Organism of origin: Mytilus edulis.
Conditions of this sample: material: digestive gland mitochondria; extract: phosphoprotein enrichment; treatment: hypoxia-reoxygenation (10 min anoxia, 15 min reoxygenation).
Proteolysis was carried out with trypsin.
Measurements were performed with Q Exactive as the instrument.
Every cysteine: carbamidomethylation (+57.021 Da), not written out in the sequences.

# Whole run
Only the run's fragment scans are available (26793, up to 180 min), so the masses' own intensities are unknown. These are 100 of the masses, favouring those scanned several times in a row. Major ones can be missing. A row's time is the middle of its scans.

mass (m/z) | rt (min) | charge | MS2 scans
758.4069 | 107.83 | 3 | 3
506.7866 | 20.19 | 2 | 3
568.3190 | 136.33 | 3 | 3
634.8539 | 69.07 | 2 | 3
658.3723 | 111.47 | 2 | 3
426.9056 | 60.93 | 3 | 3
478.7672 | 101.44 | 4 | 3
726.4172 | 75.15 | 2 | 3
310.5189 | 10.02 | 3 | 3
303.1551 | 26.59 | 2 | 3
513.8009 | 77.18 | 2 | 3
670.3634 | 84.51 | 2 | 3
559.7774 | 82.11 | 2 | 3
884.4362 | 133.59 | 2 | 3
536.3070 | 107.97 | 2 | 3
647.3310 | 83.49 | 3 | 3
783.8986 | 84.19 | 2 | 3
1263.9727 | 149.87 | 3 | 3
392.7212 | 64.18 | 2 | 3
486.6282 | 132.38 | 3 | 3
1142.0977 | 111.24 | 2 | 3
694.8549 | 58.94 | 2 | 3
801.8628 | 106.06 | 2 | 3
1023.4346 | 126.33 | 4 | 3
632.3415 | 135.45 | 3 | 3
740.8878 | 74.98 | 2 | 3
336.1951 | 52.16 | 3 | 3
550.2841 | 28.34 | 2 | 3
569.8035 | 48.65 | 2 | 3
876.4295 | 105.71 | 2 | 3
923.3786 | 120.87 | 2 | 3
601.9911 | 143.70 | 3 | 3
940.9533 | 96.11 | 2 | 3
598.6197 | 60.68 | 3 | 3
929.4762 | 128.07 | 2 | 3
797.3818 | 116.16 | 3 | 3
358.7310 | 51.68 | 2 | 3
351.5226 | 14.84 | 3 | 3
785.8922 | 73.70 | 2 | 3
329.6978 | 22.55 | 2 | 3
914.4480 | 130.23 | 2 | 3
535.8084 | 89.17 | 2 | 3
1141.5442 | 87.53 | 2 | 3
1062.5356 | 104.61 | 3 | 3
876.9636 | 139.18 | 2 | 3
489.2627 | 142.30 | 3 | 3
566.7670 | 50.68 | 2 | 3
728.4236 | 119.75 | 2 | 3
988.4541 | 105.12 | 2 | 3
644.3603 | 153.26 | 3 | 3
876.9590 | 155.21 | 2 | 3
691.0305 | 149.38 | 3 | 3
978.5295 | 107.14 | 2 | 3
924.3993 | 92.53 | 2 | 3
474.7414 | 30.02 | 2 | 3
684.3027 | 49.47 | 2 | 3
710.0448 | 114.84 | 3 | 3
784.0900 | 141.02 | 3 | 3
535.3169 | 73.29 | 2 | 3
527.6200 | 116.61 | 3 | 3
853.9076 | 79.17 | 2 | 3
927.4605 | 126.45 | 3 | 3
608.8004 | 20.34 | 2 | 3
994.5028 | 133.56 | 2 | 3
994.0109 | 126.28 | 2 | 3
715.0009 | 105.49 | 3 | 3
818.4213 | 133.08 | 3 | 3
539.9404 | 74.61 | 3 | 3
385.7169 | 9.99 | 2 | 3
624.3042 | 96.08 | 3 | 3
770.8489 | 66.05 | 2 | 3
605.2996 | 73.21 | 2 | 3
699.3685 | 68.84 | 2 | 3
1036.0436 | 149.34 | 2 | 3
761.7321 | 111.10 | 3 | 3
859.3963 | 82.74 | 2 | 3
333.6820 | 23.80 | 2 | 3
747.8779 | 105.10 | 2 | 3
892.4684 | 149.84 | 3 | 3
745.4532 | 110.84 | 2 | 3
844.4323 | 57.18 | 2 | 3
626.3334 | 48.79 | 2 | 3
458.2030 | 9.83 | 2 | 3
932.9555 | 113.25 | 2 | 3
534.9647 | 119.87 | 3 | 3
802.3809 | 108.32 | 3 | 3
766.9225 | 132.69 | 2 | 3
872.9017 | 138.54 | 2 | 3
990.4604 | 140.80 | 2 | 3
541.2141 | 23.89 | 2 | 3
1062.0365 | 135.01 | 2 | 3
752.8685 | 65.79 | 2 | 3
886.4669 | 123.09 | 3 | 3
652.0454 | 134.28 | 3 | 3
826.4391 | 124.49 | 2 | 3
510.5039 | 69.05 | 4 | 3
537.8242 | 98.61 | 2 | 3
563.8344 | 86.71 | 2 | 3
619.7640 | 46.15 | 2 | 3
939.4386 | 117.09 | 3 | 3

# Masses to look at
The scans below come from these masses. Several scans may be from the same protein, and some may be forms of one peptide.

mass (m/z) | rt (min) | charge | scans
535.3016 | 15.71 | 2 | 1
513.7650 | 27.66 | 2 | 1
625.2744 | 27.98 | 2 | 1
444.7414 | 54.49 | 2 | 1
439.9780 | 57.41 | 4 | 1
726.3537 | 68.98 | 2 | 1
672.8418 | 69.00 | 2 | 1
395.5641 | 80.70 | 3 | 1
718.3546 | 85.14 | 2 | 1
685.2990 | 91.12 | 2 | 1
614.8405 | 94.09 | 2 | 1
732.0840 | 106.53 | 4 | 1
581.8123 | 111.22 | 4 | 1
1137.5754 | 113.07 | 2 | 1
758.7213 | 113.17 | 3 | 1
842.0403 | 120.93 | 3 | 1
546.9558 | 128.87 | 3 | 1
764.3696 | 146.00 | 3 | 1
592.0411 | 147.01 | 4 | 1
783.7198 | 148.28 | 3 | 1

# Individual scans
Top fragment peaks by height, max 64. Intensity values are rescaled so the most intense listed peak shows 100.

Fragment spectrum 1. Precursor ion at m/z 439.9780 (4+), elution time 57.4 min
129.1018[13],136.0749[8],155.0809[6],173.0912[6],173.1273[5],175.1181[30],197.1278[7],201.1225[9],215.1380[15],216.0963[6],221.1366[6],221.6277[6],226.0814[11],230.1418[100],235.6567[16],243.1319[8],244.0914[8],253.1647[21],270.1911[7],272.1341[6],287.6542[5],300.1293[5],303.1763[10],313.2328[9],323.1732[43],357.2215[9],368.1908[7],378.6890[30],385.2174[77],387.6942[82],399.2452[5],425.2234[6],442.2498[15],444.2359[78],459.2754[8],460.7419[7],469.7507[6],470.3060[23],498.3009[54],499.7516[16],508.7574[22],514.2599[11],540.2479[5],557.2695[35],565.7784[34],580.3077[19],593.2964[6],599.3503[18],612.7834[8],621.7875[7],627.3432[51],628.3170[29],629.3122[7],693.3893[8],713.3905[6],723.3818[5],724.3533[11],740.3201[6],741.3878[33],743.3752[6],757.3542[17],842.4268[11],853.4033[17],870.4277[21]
Possible sequences:
1. IRDLENELEADQRR, probability 0.99
From: Paramyosin (MEDL_24660, A0A8S3RM96)
Fragment annotation: 230.1418 y3++, 387.6942 y6++, 444.2359 y7++, 385.2174 b3+, 498.3009 b4+, 627.3432 b5+, 323.1732 y5++, 565.7784 y9++, 741.3878 b6+, 378.6890 y6-H2O++, 175.1181 y1+, 628.3170 y5-NH3+, 470.3060 a4+, 508.7574 y8++, 870.4277 b7+, 253.1647 b2-NH3+, 599.3503 a5+, 853.4033 b7-NH3+, 757.3542 y6-NH3+, 499.7516 y8-H2O++, 442.2498 y3-NH3+, 215.1380 internal LE-CO, 724.3533 b6-NH3+, 514.2599 internal RDLE, 842.4268 a7+, 226.0814 internal EN-H2O, 357.2215 a3+, 243.1319 internal LE, 244.0914 internal EN, 459.2754 y3+, 368.1908 b3-NH3+, 270.1911 b2+, 621.7875 y10-NH3++, 272.1341 internal RD, 221.6277 y3-NH3++, 216.0963 internal EN-CO, 713.3905 a6+, 723.3818 b6-H2O+, 287.6542 y4++

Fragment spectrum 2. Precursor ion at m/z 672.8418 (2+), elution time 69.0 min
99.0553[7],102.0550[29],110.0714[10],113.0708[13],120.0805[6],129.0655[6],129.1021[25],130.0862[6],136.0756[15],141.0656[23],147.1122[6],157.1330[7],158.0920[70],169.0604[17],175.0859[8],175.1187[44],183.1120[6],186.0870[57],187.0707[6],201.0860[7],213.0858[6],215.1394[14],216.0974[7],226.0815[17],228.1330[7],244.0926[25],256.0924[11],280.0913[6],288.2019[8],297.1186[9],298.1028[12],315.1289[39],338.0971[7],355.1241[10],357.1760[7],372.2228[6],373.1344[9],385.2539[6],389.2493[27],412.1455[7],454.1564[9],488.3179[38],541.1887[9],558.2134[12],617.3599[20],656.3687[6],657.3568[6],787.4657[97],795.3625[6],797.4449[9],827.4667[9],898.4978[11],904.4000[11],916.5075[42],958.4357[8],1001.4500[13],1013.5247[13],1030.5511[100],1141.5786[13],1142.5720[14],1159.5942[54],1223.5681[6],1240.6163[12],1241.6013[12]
Possible sequences: not identified

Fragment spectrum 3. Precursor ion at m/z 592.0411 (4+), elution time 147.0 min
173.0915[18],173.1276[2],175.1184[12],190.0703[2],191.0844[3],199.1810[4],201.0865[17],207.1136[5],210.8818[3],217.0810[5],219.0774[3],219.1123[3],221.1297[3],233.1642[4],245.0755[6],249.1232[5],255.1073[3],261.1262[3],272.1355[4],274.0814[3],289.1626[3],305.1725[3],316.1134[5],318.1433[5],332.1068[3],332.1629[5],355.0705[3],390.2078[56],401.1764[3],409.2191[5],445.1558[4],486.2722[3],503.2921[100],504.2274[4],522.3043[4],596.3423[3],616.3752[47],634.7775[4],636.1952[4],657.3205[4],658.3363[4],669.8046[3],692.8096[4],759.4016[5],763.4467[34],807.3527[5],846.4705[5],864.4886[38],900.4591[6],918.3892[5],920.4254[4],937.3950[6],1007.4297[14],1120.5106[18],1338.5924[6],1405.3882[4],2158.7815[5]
Possible sequences:
1. AEDESFKEALM(+15.99)AYTFLLTNR, probability 0.99
From: Transmembrane protein 143 (MEDL_32206, A0A8S3SL11)
Fragment annotation: 503.2921 y4+, 390.2078 y3+, 616.3752 y5+, 864.4886 y7+, 763.4467 y6+, 173.0915 a2+, 1120.5106 b10+, 201.0865 b2+, 1007.4297 b9+, 175.1184 y1+, 245.0755 internal ED, 1338.5924 b12+, 217.0810 internal ES, 918.3892 b8-H2O+, 316.1134 b3+, 846.4705 y7-H2O+, 807.3527 b7+, 249.1232 internal TF, 332.1629 internal ALM(+15.99), 445.1558 b4+, 272.1355 y2-NH3+, 504.2274 b9++, 486.2722 y4-NH3+, 669.8046 b12++, 332.1068 internal DES, 221.1297 internal TF-CO, 219.0774 internal M(+15.99)A, 261.1262 internal LM(+15.99), 289.1626 y2+, 191.0844 internal M(+15.99)A-CO

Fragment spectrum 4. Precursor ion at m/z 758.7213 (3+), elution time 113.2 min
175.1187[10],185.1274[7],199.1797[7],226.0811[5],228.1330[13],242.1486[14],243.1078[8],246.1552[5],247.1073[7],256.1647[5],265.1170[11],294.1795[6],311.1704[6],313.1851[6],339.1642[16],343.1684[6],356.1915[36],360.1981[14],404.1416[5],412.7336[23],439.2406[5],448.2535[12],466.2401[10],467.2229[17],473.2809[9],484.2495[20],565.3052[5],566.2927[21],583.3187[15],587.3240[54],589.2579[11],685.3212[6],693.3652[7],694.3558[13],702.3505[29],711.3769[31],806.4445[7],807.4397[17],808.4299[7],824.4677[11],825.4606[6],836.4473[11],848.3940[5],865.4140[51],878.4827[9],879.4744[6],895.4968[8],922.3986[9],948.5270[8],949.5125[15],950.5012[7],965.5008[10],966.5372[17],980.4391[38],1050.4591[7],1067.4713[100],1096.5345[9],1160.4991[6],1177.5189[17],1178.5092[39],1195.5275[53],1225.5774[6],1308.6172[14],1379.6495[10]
Possible sequences:
1. QNLQVQLAAIQSDYDNLNAR, probability 0.99
From: Paramyosin (MEDL_24660, A0A8S3RM96)
Fragment annotation: 1067.4713 y9+, 587.3240 y5+, 1195.5275 y10+, 865.4140 y7+, 1178.5092 y10-NH3+, 980.4391 y8+, 356.1915 b3+, 711.3769 b6+, 702.3505 y6+, 566.2927 b5-NH3+, 484.2495 b4+, 1177.5189 y10-H2O+, 966.5372 b9+, 467.2229 b4-NH3+, 807.4397 b7-NH3+, 339.1642 b3-NH3+, 949.5125 b9-NH3+, 583.3187 b5+, 242.1486 internal LQ, 360.1981 y3+, 1308.6172 y11+, 694.3558 b6-NH3+, 228.1330 internal NL, 824.4677 b7+, 589.2579 y10-H2O++, 1379.6495 y12+, 175.1187 y1+, 466.2401 b4-H2O+, 473.2809 y4+, 948.5270 b9-H2O+, 243.1078 b2+, 895.4968 b8+, 185.1274 internal LA, 806.4445 b7-H2O+, 693.3652 b6-H2O+, 313.1851 internal QLA, 343.1684 y3-NH3+, 685.3212 y6-NH3+, 565.3052 b5-H2O+, 226.0811 b2-NH3+, 256.1647 internal LAA, 848.3940 y7-NH3+, 246.1552 y2+

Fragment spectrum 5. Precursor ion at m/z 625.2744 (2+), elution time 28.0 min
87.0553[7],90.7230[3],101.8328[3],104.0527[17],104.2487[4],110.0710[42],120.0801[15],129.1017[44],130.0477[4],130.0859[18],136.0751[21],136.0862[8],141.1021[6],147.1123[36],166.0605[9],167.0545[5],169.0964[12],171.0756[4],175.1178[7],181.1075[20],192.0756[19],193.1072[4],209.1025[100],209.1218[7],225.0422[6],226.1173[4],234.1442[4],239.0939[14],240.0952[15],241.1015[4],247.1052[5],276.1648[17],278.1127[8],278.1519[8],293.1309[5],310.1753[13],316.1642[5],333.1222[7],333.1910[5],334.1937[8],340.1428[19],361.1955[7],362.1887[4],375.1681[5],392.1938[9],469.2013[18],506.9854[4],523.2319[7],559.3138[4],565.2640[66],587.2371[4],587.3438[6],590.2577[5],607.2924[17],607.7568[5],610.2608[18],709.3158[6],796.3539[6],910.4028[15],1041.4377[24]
Possible sequences:
1. AHMNSVSMNMK, probability 0.90
From: VPS24 (MEDL_47859, A0A8S3TP05)
Fragment annotation: 209.1025 b2+, 129.1017 y1-H2O+, 110.0710 imm H, 147.1123 y1+, 1041.4377 y9+, 181.1075 a2+, 340.1428 b3+, 130.0859 y1-NH3+, 610.2608 y5+, 104.0527 imm M, 910.4028 y8+, 392.1938 y3+, 278.1519 y2+, 523.2319 y4+, 333.1222 internal MNS, 87.0553 imm N, 709.3158 b7-H2O+, 796.3539 y7+, 375.1681 y3-NH3+

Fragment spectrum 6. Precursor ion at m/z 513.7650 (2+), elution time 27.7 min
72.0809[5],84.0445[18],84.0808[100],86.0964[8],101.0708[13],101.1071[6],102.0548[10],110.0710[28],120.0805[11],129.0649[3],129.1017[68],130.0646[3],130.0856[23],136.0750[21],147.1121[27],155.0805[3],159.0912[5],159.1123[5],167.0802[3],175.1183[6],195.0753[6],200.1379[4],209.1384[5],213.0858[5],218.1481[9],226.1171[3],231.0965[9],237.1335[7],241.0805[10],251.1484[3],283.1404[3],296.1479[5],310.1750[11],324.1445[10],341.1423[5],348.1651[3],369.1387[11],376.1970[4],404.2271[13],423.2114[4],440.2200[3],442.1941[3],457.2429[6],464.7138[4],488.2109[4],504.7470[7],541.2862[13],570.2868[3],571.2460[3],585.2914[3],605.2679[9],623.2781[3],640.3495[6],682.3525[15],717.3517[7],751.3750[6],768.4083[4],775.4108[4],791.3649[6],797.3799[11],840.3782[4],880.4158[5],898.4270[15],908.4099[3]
Possible sequences:
1. KTDGPAFYK, probability 0.99
From: Transmembrane protein 143 (MEDL_32206, A0A8S3SL11)
Fragment annotation: 84.0808 imm K-NH3, 129.1017 y1-H2O+, 147.1121 y1+, 130.0856 y1-NH3+, 136.0750 imm Y, 898.4270 y8+, 682.3525 y6+, 120.0805 imm F, 310.1750 y2+, 797.3799 y7+, 717.3517 b7+, 457.2429 y3+, 101.1071 a1+, 341.1423 internal DGPA, 880.4158 b8+, 570.2868 b6+, 440.2200 y3-NH3+, 226.1171 internal GPA
Probable second peptide in the scan: EEQVHWAK, charge 2, m/z 513.75; its peaks: 218.1481 y2+, 404.2271 y3+, 541.2862 y4+, 623.2781 b5+, 640.3495 y5+, 768.4083 y6+

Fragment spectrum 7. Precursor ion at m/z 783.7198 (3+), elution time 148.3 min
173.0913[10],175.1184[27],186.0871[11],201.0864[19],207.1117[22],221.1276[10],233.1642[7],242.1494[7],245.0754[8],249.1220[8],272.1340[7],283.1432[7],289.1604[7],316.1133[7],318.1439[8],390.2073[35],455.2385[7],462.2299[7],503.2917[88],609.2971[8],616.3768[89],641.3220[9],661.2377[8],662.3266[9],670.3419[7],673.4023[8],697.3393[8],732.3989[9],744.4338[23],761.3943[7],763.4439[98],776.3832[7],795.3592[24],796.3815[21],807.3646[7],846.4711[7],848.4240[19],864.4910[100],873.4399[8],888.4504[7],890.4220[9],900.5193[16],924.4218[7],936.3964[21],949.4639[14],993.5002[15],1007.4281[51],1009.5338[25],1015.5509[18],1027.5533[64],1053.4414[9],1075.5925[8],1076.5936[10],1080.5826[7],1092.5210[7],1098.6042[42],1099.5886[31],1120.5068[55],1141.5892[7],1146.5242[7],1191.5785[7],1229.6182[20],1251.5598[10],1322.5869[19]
Compared with scan 3, this peptide measures about 16.00 Da lighter. Shared peaks include scan 3's b10+, y1+, y2+, y3+, y4+, y5+, y6+ and y7+. Shifted by that mass: that scan's b12+ to 1322.5869.
Possible sequences:
1. AEDESFKEALMAYTFLLTNR, probability 0.99
From: Transmembrane protein 143 (MEDL_32206, A0A8S3SL11)
Fragment annotation: 864.4910 y7+, 763.4439 y6+, 616.3768 y5+, 503.2917 y4+, 1027.5533 y8+, 1120.5068 b10+, 1007.4281 b9+, 390.2073 y3+, 175.1184 y1+, 1009.5338 y8-H2O+, 936.3964 b8+, 1229.6182 y10+, 1322.5869 b12+, 201.0864 b2+, 1251.5598 b11+, 221.1276 internal TF-CO, 173.0913 a2+, 661.2377 b6-H2O+, 245.0754 internal ED, 249.1220 internal TF, 289.1604 y2+, 316.1133 b3+, 1080.5826 y9-H2O+, 846.4711 y7-H2O+, 272.1340 y2-NH3+, 1092.5210 a10+

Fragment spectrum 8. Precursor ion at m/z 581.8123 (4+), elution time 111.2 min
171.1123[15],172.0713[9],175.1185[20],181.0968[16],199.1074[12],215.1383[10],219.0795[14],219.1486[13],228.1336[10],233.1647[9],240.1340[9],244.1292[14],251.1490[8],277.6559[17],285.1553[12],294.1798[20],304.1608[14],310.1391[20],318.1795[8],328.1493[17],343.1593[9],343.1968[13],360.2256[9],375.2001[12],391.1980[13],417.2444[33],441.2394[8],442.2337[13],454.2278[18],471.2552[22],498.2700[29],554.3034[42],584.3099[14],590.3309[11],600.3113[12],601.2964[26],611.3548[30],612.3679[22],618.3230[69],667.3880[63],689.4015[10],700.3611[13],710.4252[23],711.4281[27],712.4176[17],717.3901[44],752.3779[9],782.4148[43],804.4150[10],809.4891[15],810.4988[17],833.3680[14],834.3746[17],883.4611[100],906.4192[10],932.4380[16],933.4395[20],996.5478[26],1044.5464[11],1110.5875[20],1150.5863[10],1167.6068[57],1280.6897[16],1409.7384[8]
Possible sequences:
1. KDVQFVPTELGNITDLHLER, probability 0.99
From: Transmembrane protein 143 (MEDL_32206, A0A8S3SL11)
Fragment annotation: 883.4611 y7+, 618.3230 b5+, 667.3880 y5+, 1167.6068 y10+, 717.3901 b6+, 782.4148 y6+, 554.3034 y4+, 417.2444 y3+, 601.2964 b5-NH3+, 996.5478 y8+, 471.2552 b4+, 175.1185 y1+, 310.1391 internal PTE-H2O, 1110.5875 y9+, 454.2278 b4-NH3+, 277.6559 y4++, 328.1493 internal PTE, 181.0968 internal PT-H2O, 1280.6897 y11+, 171.1123 internal LG, 244.1292 b2+, 584.3099 y10++, 304.1608 y2+, 343.1968 b3+, 442.2337 y7++, 700.3611 b6-NH3+, 600.3113 b5-H2O+, 199.1074 internal PT, 375.2001 internal VQF, 285.1553 internal LGN, 590.3309 a5+, 1150.5863 y10-NH3+, 215.1383 internal IT, 804.4150 y14++, 689.4015 a6+, 228.1336 internal VQ, 172.0713 internal GN, 343.1593 internal DVQ, 1409.7384 y12+, 251.1490 internal LH
Probable second peptide in the scan: AM(+15.99)IEKDEVVVIGFFK, charge 3, m/z 580.98; its peaks: 219.0795 b2+, 294.1798 y2+, 498.2700 y4+, 611.3548 y5+, 710.4252 y6+, 809.4891 y7+, 833.3680 b7+, 932.4380 b8+

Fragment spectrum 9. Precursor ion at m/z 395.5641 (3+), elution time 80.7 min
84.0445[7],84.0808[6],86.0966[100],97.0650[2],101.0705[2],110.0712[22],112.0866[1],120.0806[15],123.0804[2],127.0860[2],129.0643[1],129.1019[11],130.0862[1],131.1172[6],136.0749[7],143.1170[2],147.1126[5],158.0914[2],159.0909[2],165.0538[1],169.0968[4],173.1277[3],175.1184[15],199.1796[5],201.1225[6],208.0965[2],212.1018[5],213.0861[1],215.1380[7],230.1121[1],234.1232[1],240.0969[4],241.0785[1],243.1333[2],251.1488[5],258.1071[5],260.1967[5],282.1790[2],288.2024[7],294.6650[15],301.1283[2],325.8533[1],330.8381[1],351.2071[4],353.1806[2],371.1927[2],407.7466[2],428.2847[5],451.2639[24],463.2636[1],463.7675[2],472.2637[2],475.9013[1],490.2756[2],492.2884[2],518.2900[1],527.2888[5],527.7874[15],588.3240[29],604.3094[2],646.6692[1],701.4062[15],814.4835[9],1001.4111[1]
Possible sequences:
1. ELQLLDAARR, probability 0.95
From: TBC1 domain family member 31 (MEDL_61076, A0A8S3V459)
Fragment annotation: 86.0966 imm L/I, 588.3240 y5+, 175.1184 y1+, 294.6650 y5++, 701.4062 y6+, 814.4835 y7+, 215.1380 a2+, 84.0445 imm E-H2O, 258.1071 internal DAA, 351.2071 y6++, 353.1806 b3-H2O+, 243.1333 b2+, 101.0705 imm Q, 158.0914 y1-NH3+, 371.1927 b3+, 407.7466 y7++, 463.2636 y8-NH3++, 112.0866 imm R-NH3

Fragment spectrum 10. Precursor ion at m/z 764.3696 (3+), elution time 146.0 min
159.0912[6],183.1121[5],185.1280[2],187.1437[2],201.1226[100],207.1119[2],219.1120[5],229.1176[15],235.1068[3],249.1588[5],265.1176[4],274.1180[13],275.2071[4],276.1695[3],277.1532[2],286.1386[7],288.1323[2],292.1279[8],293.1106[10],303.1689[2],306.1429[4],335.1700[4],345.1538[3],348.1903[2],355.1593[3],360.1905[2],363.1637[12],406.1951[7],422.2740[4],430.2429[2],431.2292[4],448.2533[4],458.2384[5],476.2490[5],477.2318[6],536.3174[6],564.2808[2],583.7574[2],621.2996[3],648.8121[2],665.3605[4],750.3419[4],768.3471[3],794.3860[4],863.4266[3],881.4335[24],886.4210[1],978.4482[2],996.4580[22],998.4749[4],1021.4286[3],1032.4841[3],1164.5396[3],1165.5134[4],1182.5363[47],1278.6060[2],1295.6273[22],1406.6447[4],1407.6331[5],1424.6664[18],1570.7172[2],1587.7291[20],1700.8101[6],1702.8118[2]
Possible sequences:
1. DIGSFALYEIWDSEENFKK, probability 0.99
From: EF-hand domain-containing protein (MEDL_61897, A0A8S3UX55)
Fragment annotation: 201.1226 a2+, 1182.5363 y9+, 881.4335 y7+, 1295.6273 b11+, 996.4580 b9+, 1587.7291 y12+, 1424.6664 y11+, 229.1176 b2+, 274.1180 internal GSF-H2O, 363.1637 internal GSFA, 293.1106 internal YE, 292.1279 internal GSF, 406.1951 internal LYE, 286.1386 b3+, 477.2318 internal ALYE, 1700.8101 y13+, 536.3174 y4+, 159.0912 imm W, 249.1588 internal LY-CO, 1407.6331 y11-NH3+, 219.1120 internal FA, 1165.5134 y9-NH3+, 1406.6447 y11-H2O+, 422.2740 y3+, 665.3605 y5+, 306.1429 internal SFA, 265.1176 internal YE-CO, 275.2071 y2+, 235.1068 internal SF, 355.1593 b4-H2O+, 863.4266 y7-H2O+, 276.1695 internal FK, 207.1119 internal SF-CO, 288.1323 internal SFA-H2O, 185.1280 internal AL, 978.4482 b9-H2O+, 1278.6060 y10-NH3+, 348.1903 internal ALY, 277.1532 internal LY, 886.4210 y14++

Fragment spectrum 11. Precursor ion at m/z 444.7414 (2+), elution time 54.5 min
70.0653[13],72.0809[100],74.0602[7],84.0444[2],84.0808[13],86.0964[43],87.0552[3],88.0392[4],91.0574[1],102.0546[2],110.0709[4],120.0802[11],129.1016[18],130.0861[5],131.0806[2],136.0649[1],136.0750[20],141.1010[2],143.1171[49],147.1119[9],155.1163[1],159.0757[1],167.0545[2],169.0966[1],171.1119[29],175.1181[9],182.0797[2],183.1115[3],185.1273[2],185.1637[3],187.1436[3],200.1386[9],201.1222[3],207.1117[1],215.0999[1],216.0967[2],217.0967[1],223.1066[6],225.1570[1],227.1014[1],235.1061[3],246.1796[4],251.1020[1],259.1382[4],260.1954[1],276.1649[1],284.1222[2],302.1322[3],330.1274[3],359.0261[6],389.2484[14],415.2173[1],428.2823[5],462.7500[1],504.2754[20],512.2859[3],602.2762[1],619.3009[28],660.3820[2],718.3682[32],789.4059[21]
Possible sequences:
1. VAVDDLTR, probability 0.99
From: Paramyosin (MEDL_24660, A0A8S3RM96)
Fragment annotation: 72.0809 imm V, 143.1171 a2+, 86.0964 imm L/I, 718.3682 y6+, 171.1119 b2+, 619.3009 y5+, 789.4059 y7+, 504.2754 y4+, 389.2484 y3+, 175.1181 y1+, 74.0602 imm T, 88.0392 imm D, 259.1382 y2-NH3+, 330.1274 internal VDD, 276.1649 y2+, 215.0999 internal VD, 602.2762 y5-NH3+

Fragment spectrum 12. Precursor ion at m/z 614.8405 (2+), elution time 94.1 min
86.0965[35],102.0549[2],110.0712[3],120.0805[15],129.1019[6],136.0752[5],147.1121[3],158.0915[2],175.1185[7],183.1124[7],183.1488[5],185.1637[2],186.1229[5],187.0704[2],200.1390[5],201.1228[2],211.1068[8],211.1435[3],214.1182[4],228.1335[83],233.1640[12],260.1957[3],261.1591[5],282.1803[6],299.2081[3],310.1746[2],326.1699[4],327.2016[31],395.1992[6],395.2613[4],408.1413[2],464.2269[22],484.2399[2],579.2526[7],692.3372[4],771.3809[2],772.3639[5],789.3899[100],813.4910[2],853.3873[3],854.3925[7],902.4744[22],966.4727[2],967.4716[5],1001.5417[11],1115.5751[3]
Possible sequences:
1. LNVLPLDSAMR, probability 0.99
From: Transmembrane protein 143 (MEDL_32206, A0A8S3SL11)
Fragment annotation: 789.3899 y7+, 228.1335 b2+, 86.0965 imm L/I, 327.2016 b3+, 902.4744 y8+, 464.2269 y4+, 1001.5417 y9+, 211.1068 b2-NH3+, 175.1185 y1+, 579.2526 y5+, 395.1992 y7++, 200.1390 a2+, 772.3639 y7-NH3+, 186.1229 internal NV-CO, 183.1488 internal LP-CO, 692.3372 y6+, 214.1182 internal NV, 326.1699 internal PLD, 299.2081 a3+, 1115.5751 y10+, 211.1435 internal LP, 771.3809 y7-H2O+, 484.2399 internal PLDSA, 158.0915 y1-NH3+, 310.1746 b3-NH3+

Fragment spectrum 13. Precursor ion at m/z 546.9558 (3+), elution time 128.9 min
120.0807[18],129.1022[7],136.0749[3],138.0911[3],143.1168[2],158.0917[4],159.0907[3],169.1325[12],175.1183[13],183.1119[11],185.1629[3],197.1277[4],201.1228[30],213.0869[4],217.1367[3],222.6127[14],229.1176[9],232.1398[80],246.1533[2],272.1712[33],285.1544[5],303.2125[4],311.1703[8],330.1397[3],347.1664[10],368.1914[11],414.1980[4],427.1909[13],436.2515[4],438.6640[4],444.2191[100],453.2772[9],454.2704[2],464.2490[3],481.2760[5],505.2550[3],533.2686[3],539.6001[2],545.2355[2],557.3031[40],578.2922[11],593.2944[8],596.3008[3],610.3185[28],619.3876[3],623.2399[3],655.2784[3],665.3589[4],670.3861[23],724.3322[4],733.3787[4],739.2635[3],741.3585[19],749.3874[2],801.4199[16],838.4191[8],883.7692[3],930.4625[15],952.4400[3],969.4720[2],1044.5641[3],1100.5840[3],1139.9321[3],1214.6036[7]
Possible sequences:
1. EVPVNGLEMLLPDGR, probability 0.99
From: Transmembrane protein 143 (MEDL_32206, A0A8S3SL11)
Fragment annotation: 444.2191 y4+, 232.1398 y2+, 557.3031 y5+, 201.1228 a2+, 610.3185 internal PVNGLE, 670.3861 y6+, 801.4199 y7+, 930.4625 y8+, 222.6127 y4++, 175.1183 y1+, 427.1909 y4-NH3+, 169.1325 internal VP-CO, 578.2922 b6-H2O+, 368.1914 internal PVNG, 347.1664 y3+, 229.1176 b2+, 311.1703 internal PVN, 285.1544 internal NGL, 481.2760 internal PVNGL, 213.0869 internal PD, 414.1980 internal NGLE, 158.0917 y1-NH3+, 197.1277 internal VP, 952.4400 b9-NH3+, 596.3008 b6+, 330.1397 y3-NH3+, 969.4720 b9+

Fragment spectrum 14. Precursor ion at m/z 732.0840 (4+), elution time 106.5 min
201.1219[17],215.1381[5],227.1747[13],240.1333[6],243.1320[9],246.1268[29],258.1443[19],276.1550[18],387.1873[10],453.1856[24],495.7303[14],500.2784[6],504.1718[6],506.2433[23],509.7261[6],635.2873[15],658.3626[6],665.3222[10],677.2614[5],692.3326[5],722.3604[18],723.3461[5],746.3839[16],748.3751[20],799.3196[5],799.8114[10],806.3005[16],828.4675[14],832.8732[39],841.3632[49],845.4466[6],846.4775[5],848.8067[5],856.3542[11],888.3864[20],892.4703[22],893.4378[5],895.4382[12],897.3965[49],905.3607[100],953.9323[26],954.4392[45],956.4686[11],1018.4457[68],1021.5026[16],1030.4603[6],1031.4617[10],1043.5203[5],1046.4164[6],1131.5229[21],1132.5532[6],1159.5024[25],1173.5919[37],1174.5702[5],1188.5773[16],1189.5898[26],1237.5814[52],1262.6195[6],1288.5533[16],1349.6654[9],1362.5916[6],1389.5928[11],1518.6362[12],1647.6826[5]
Possible sequences:
1. VERM(+15.99)EEDLLEGYDRDYFLETEEK isolated at M+1, probability 0.99
From: Transmembrane protein 143 (MEDL_32206, A0A8S3SL11)
Fragment annotation: 905.3607 b7+, 1018.4457 b8+, 841.3632 b7-CH4SO+, 897.3965 y14++, 954.4392 y15++ M+1, 832.8732 y13++, 953.9323 y15++, 453.1856 b7++, 506.2433 y4+, 1131.5229 b9+, 888.3864 y14-H2O++, 748.3751 y6+, 258.1443 y2-H2O+, 276.1550 y2+, 201.1219 a2+, 635.2873 y5+, 227.1747 internal LL, 895.4382 y7+, 1389.5928 b22++, 387.1873 y3-H2O+, 665.3222 y10++, 243.1320 internal LE, 509.7261 b8++, 215.1381 internal LE-CO

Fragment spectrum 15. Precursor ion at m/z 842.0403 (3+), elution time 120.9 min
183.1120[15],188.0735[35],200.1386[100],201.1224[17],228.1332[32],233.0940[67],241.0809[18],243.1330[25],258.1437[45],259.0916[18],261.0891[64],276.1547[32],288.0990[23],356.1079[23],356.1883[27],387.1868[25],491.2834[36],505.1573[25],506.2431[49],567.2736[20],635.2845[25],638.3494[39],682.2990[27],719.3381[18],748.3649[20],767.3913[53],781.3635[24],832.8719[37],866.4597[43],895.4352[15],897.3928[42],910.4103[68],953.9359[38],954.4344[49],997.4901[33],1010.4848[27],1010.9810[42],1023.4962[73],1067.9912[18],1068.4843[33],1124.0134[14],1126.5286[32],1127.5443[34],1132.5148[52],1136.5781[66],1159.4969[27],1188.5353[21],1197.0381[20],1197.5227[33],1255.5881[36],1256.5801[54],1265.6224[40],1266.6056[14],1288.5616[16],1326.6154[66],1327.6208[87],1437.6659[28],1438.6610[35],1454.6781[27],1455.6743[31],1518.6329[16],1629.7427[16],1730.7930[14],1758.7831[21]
Possible sequences:
1. MEEDLLEGYDRDYFLETEEK, probability 0.99
From: Transmembrane protein 143 (MEDL_32206, A0A8S3SL11)
Fragment annotation: 233.0940 a2+, 261.0891 b2+, 1132.5148 y18++, 506.2431 y4+, 954.4344 y15++ M+1, 258.1437 y2-H2O+, 1010.9810 y16++ M+1, 897.3928 y14++, 953.9359 y15++, 832.8719 y13++, 1068.4843 y17++ M+1, 276.1547 y2+, 1010.4848 y16++, 635.2845 y5+, 387.1868 y3-H2O+, 505.1573 b4+, 1197.0381 y19++, 748.3649 y6+, 1067.9912 y17++, 895.4352 y7+

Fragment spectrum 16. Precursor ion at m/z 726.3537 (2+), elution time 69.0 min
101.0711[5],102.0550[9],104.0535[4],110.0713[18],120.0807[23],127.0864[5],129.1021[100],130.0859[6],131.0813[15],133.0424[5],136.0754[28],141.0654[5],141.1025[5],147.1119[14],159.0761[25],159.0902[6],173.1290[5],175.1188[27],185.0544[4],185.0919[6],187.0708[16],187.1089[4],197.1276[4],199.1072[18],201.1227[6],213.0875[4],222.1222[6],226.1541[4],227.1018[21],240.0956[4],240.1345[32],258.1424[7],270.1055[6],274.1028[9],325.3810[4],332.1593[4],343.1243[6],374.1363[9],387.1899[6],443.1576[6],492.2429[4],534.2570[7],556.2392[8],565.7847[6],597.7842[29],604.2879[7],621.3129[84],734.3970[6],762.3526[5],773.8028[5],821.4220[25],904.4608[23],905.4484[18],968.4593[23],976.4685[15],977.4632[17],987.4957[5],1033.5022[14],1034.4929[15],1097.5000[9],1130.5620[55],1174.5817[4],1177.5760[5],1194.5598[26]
Possible sequences:
1. EKPEM(+15.99)SIPWYR, probability 0.99
From: Transmembrane protein 143 (MEDL_32206, A0A8S3SL11)
Fragment annotation: 621.3129 y4+, 1130.5620 y9-CH4SO+, 240.1345 b2-H2O+, 597.7842 y9++, 136.0754 imm Y, 175.1188 y1+, 1194.5598 y9+, 821.4220 y6+, 904.4608 y7-CH4SO+, 968.4593 y7+, 1033.5022 y8-CH4SO+, 1097.5000 y8+, 374.1363 internal PEM(+15.99), 102.0550 a1+, 604.2879 y4-NH3+, 258.1424 b2+, 565.7847 y9-CH4SO++, 734.3970 y5+, 159.0902 imm W, 104.0535 imm M

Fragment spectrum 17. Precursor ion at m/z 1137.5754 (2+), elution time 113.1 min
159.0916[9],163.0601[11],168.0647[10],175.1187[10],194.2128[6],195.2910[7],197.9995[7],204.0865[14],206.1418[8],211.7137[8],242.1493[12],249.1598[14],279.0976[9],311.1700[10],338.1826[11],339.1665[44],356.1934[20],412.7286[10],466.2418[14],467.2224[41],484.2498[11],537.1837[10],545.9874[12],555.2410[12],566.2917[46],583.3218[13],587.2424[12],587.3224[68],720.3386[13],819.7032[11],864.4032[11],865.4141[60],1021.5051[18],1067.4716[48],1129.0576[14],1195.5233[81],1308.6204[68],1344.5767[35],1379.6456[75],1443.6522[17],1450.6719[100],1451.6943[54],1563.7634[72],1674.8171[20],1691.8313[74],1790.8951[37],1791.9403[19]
The same neutral mass as scan 4, at another charge and at about the same time. Shared peaks include that scan's b5+, y1+, y5+, y7+, y9+, y10+, y11+ and y12+.
Possible sequences:
1. QNLQVQLAAIQSDYDNLNAR, probability 0.99
From: Paramyosin (MEDL_24660, A0A8S3RM96)
Fragment annotation: 1450.6719 y13+, 1195.5233 y10+, 1379.6456 y12+, 1691.8313 y15+, 1563.7634 y14+, 587.3224 y5+, 1308.6204 y11+, 865.4141 y7+, 1067.4716 y9+, 566.2917 b5-NH3+, 339.1665 b3-NH3+, 467.2224 b4-NH3+, 1790.8951 y16+, 356.1934 b3+, 1674.8171 y15-NH3+, 1129.0576 precursor-NH3++, 466.2418 b4-H2O+, 583.3218 b5+, 242.1493 internal LQ, 484.2498 b4+, 338.1826 b3-H2O+, 175.1187 y1+, 279.0976 internal DY

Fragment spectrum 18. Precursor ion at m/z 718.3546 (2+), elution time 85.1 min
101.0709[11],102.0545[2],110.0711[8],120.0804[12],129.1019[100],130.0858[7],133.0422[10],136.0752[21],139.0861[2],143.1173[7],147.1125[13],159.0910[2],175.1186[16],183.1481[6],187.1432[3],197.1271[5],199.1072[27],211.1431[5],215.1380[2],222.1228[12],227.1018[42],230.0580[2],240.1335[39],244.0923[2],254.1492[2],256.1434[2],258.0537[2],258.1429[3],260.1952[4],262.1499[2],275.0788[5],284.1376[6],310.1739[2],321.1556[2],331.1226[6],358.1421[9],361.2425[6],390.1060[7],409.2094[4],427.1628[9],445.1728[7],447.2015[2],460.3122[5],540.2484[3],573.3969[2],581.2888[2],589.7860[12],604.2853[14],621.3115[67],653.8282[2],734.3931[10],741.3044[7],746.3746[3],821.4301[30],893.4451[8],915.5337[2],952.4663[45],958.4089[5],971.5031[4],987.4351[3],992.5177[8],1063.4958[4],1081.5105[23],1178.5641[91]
Relative to scan 16, this peptide measures about 16.00 Da lighter. Recurring here: that scan's b2+, y1+, y4+, y5+ and y6+. Moved by the same mass, divided by the ion's charge: that scan's y7+ to 952.4663, y8+ to 1081.5105, y9+ to 1178.5641, y9++ to 589.7860.
Possible sequences:
1. EKPEMSIPWYR, probability 0.99
From: Transmembrane protein 143 (MEDL_32206, A0A8S3SL11)
Fragment annotation: 1178.5641 y9+, 621.3115 y4+, 952.4663 y7+, 227.1018 internal PE, 240.1335 b2-H2O+, 821.4301 y6+, 199.1072 internal PE-CO, 1081.5105 y8+, 136.0752 imm Y, 175.1186 y1+, 604.2853 y4-NH3+, 589.7860 y9++, 734.3931 y5+, 358.1421 internal PEM, 445.1728 internal PEMS, 284.1376 internal PW, 183.1481 internal IP-CO, 211.1431 internal IP, 1063.4958 y8-H2O+, 258.1429 b2+, 256.1434 internal PW-CO, 653.8282 y10++, 159.0910 imm W, 447.2015 internal PWY, 321.1556 y2-NH3+, 102.0545 a1+

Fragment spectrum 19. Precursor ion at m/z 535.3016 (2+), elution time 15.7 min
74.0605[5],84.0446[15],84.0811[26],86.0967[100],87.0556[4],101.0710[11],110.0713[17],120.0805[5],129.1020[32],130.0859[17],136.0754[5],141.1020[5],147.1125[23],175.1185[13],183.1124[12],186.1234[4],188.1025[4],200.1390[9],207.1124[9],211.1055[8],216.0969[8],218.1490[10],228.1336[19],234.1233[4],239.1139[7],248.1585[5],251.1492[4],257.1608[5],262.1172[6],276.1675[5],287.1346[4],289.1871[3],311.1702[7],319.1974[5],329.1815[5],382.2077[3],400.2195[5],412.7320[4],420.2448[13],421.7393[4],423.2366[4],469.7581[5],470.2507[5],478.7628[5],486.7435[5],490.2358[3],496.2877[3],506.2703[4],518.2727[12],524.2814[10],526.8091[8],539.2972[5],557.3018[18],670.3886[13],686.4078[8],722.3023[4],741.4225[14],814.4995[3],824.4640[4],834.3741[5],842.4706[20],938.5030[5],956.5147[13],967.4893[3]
Possible sequences:
1. INTALHTTAK, probability 0.99
From: EF-hand domain-containing protein (MEDL_61897, A0A8S3UX55)
Fragment annotation: 86.0967 imm L/I, 129.1020 y1-H2O+, 84.0811 imm K-NH3, 147.1125 y1+, 842.4706 y8+, 228.1336 b2+, 557.3018 y5+, 110.0713 imm H, 130.0859 y1-NH3+, 741.4225 y7+, 420.2448 y4+, 670.3886 y6+, 956.5147 y9+, 218.1490 y2+, 200.1390 a2+, 211.1055 b2-NH3+, 216.0969 internal NT, 239.1139 internal HT, 311.1702 b3-H2O+, 938.5030 y9-H2O+, 74.0605 imm T, 329.1815 b3+, 469.7581 y9-H2O++, 478.7628 y9++, 539.2972 y5-H2O+, 319.1974 y3+, 400.2195 b4+, 470.2507 y9-NH3++, 423.2366 internal TALH, 87.0556 imm N, 824.4640 y8-H2O+, 412.7320 y8-H2O++, 421.7393 y8++, 251.1492 internal LH, 287.1346 internal NTA, 188.1025 internal NT-CO, 382.2077 b4-H2O+

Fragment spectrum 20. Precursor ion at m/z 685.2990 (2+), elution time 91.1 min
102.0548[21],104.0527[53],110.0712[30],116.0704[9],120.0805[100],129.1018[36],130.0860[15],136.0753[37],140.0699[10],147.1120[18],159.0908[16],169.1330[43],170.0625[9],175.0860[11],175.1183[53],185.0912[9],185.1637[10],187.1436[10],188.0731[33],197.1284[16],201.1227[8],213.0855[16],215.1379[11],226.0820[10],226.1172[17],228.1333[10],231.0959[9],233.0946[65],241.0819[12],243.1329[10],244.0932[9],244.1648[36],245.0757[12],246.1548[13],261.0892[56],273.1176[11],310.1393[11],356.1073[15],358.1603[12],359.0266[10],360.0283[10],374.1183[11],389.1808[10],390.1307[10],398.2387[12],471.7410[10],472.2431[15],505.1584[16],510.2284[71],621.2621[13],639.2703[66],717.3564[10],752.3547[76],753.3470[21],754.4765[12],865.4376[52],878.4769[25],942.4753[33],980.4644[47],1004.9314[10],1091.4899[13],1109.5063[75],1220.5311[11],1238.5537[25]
Possible sequences:
1. MEEDLLEGYDR, probability 0.99
From: Transmembrane protein 143 (MEDL_32206, A0A8S3SL11)
Fragment annotation: 752.3547 y6+, 1109.5063 y9+, 510.2284 y4+, 639.2703 y5+, 233.0946 a2+, 261.0892 b2+, 104.0527 imm M, 175.1183 y1+, 865.4376 y7+, 980.4644 y8+, 136.0753 imm Y, 1238.5537 y10+, 102.0548 imm E, 505.1584 b4+, 356.1073 internal EED-H2O, 1091.4899 y9-H2O+, 621.2621 y5-H2O+, 358.1603 internal EDL, 245.0757 internal ED, 273.1176 y2-NH3+, 215.1379 internal LE-CO, 1220.5311 y10-H2O+, 374.1183 internal EED, 390.1307 b3+, 243.1329 internal LE

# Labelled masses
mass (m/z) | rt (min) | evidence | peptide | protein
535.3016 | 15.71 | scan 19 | INTALHTTAK | EF-hand domain-containing protein (A0A8S3UX55)
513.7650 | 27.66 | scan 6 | KTDGPAFYK | Transmembrane protein 143 (A0A8S3SL11)
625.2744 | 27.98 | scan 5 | AHMNSVSMNMK | VPS24 (A0A8S3TP05)
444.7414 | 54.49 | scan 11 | VAVDDLTR | Paramyosin (A0A8S3RM96)
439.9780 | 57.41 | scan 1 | IRDLENELEADQRR | Paramyosin (A0A8S3RM96)
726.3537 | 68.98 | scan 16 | EKPEM(+15.99)SIPWYR | Transmembrane protein 143 (A0A8S3SL11)
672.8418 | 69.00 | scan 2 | unknown | -
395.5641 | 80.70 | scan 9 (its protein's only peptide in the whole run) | ELQLLDAARR | TBC1 domain family member 31 (A0A8S3V459) (rests on one peptide)
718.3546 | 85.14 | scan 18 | EKPEMSIPWYR | Transmembrane protein 143 (A0A8S3SL11)
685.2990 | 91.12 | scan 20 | MEEDLLEGYDR | Transmembrane protein 143 (A0A8S3SL11)
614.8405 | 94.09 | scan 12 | LNVLPLDSAMR | Transmembrane protein 143 (A0A8S3SL11)
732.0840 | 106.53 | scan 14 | VERM(+15.99)EEDLLEGYDRDYFLETEEK isolated at M+1 | Transmembrane protein 143 (A0A8S3SL11)
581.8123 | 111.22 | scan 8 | KDVQFVPTELGNITDLHLER | Transmembrane protein 143 (A0A8S3SL11)
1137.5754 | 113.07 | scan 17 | QNLQVQLAAIQSDYDNLNAR | Paramyosin (A0A8S3RM96)
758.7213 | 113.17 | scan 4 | QNLQVQLAAIQSDYDNLNAR | Paramyosin (A0A8S3RM96)
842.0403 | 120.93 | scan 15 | MEEDLLEGYDRDYFLETEEK | Transmembrane protein 143 (A0A8S3SL11)
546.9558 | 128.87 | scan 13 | EVPVNGLEMLLPDGR | Transmembrane protein 143 (A0A8S3SL11)
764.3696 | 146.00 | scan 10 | DIGSFALYEIWDSEENFKK | EF-hand domain-containing protein (A0A8S3UX55)
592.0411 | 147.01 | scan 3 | AEDESFKEALM(+15.99)AYTFLLTNR | Transmembrane protein 143 (A0A8S3SL11)
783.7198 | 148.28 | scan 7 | AEDESFKEALMAYTFLLTNR | Transmembrane protein 143 (A0A8S3SL11)

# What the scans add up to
- Scans 1, 4, 11 and 17: 3 peptides of Paramyosin (MEDL_24660, A0A8S3RM96). These scans cover residues 187-194, 253-272 and 746-759 of its 869 residues.
- Scans 3, 6, 7, 8, 12, 13, 14, 15, 16, 18 and 20: 9 peptides of Transmembrane protein 143 (MEDL_32206, A0A8S3SL11). These scans cover residues 212-222, 233-241, 262-276, 366-385, 392-411, 449-459 and 469-491 of its 505 residues.
- Scans 10 and 19: 2 peptides of EF-hand domain-containing protein (MEDL_61897, A0A8S3UX55). These scans cover residues 75-84 and 257-275 of its 311 residues.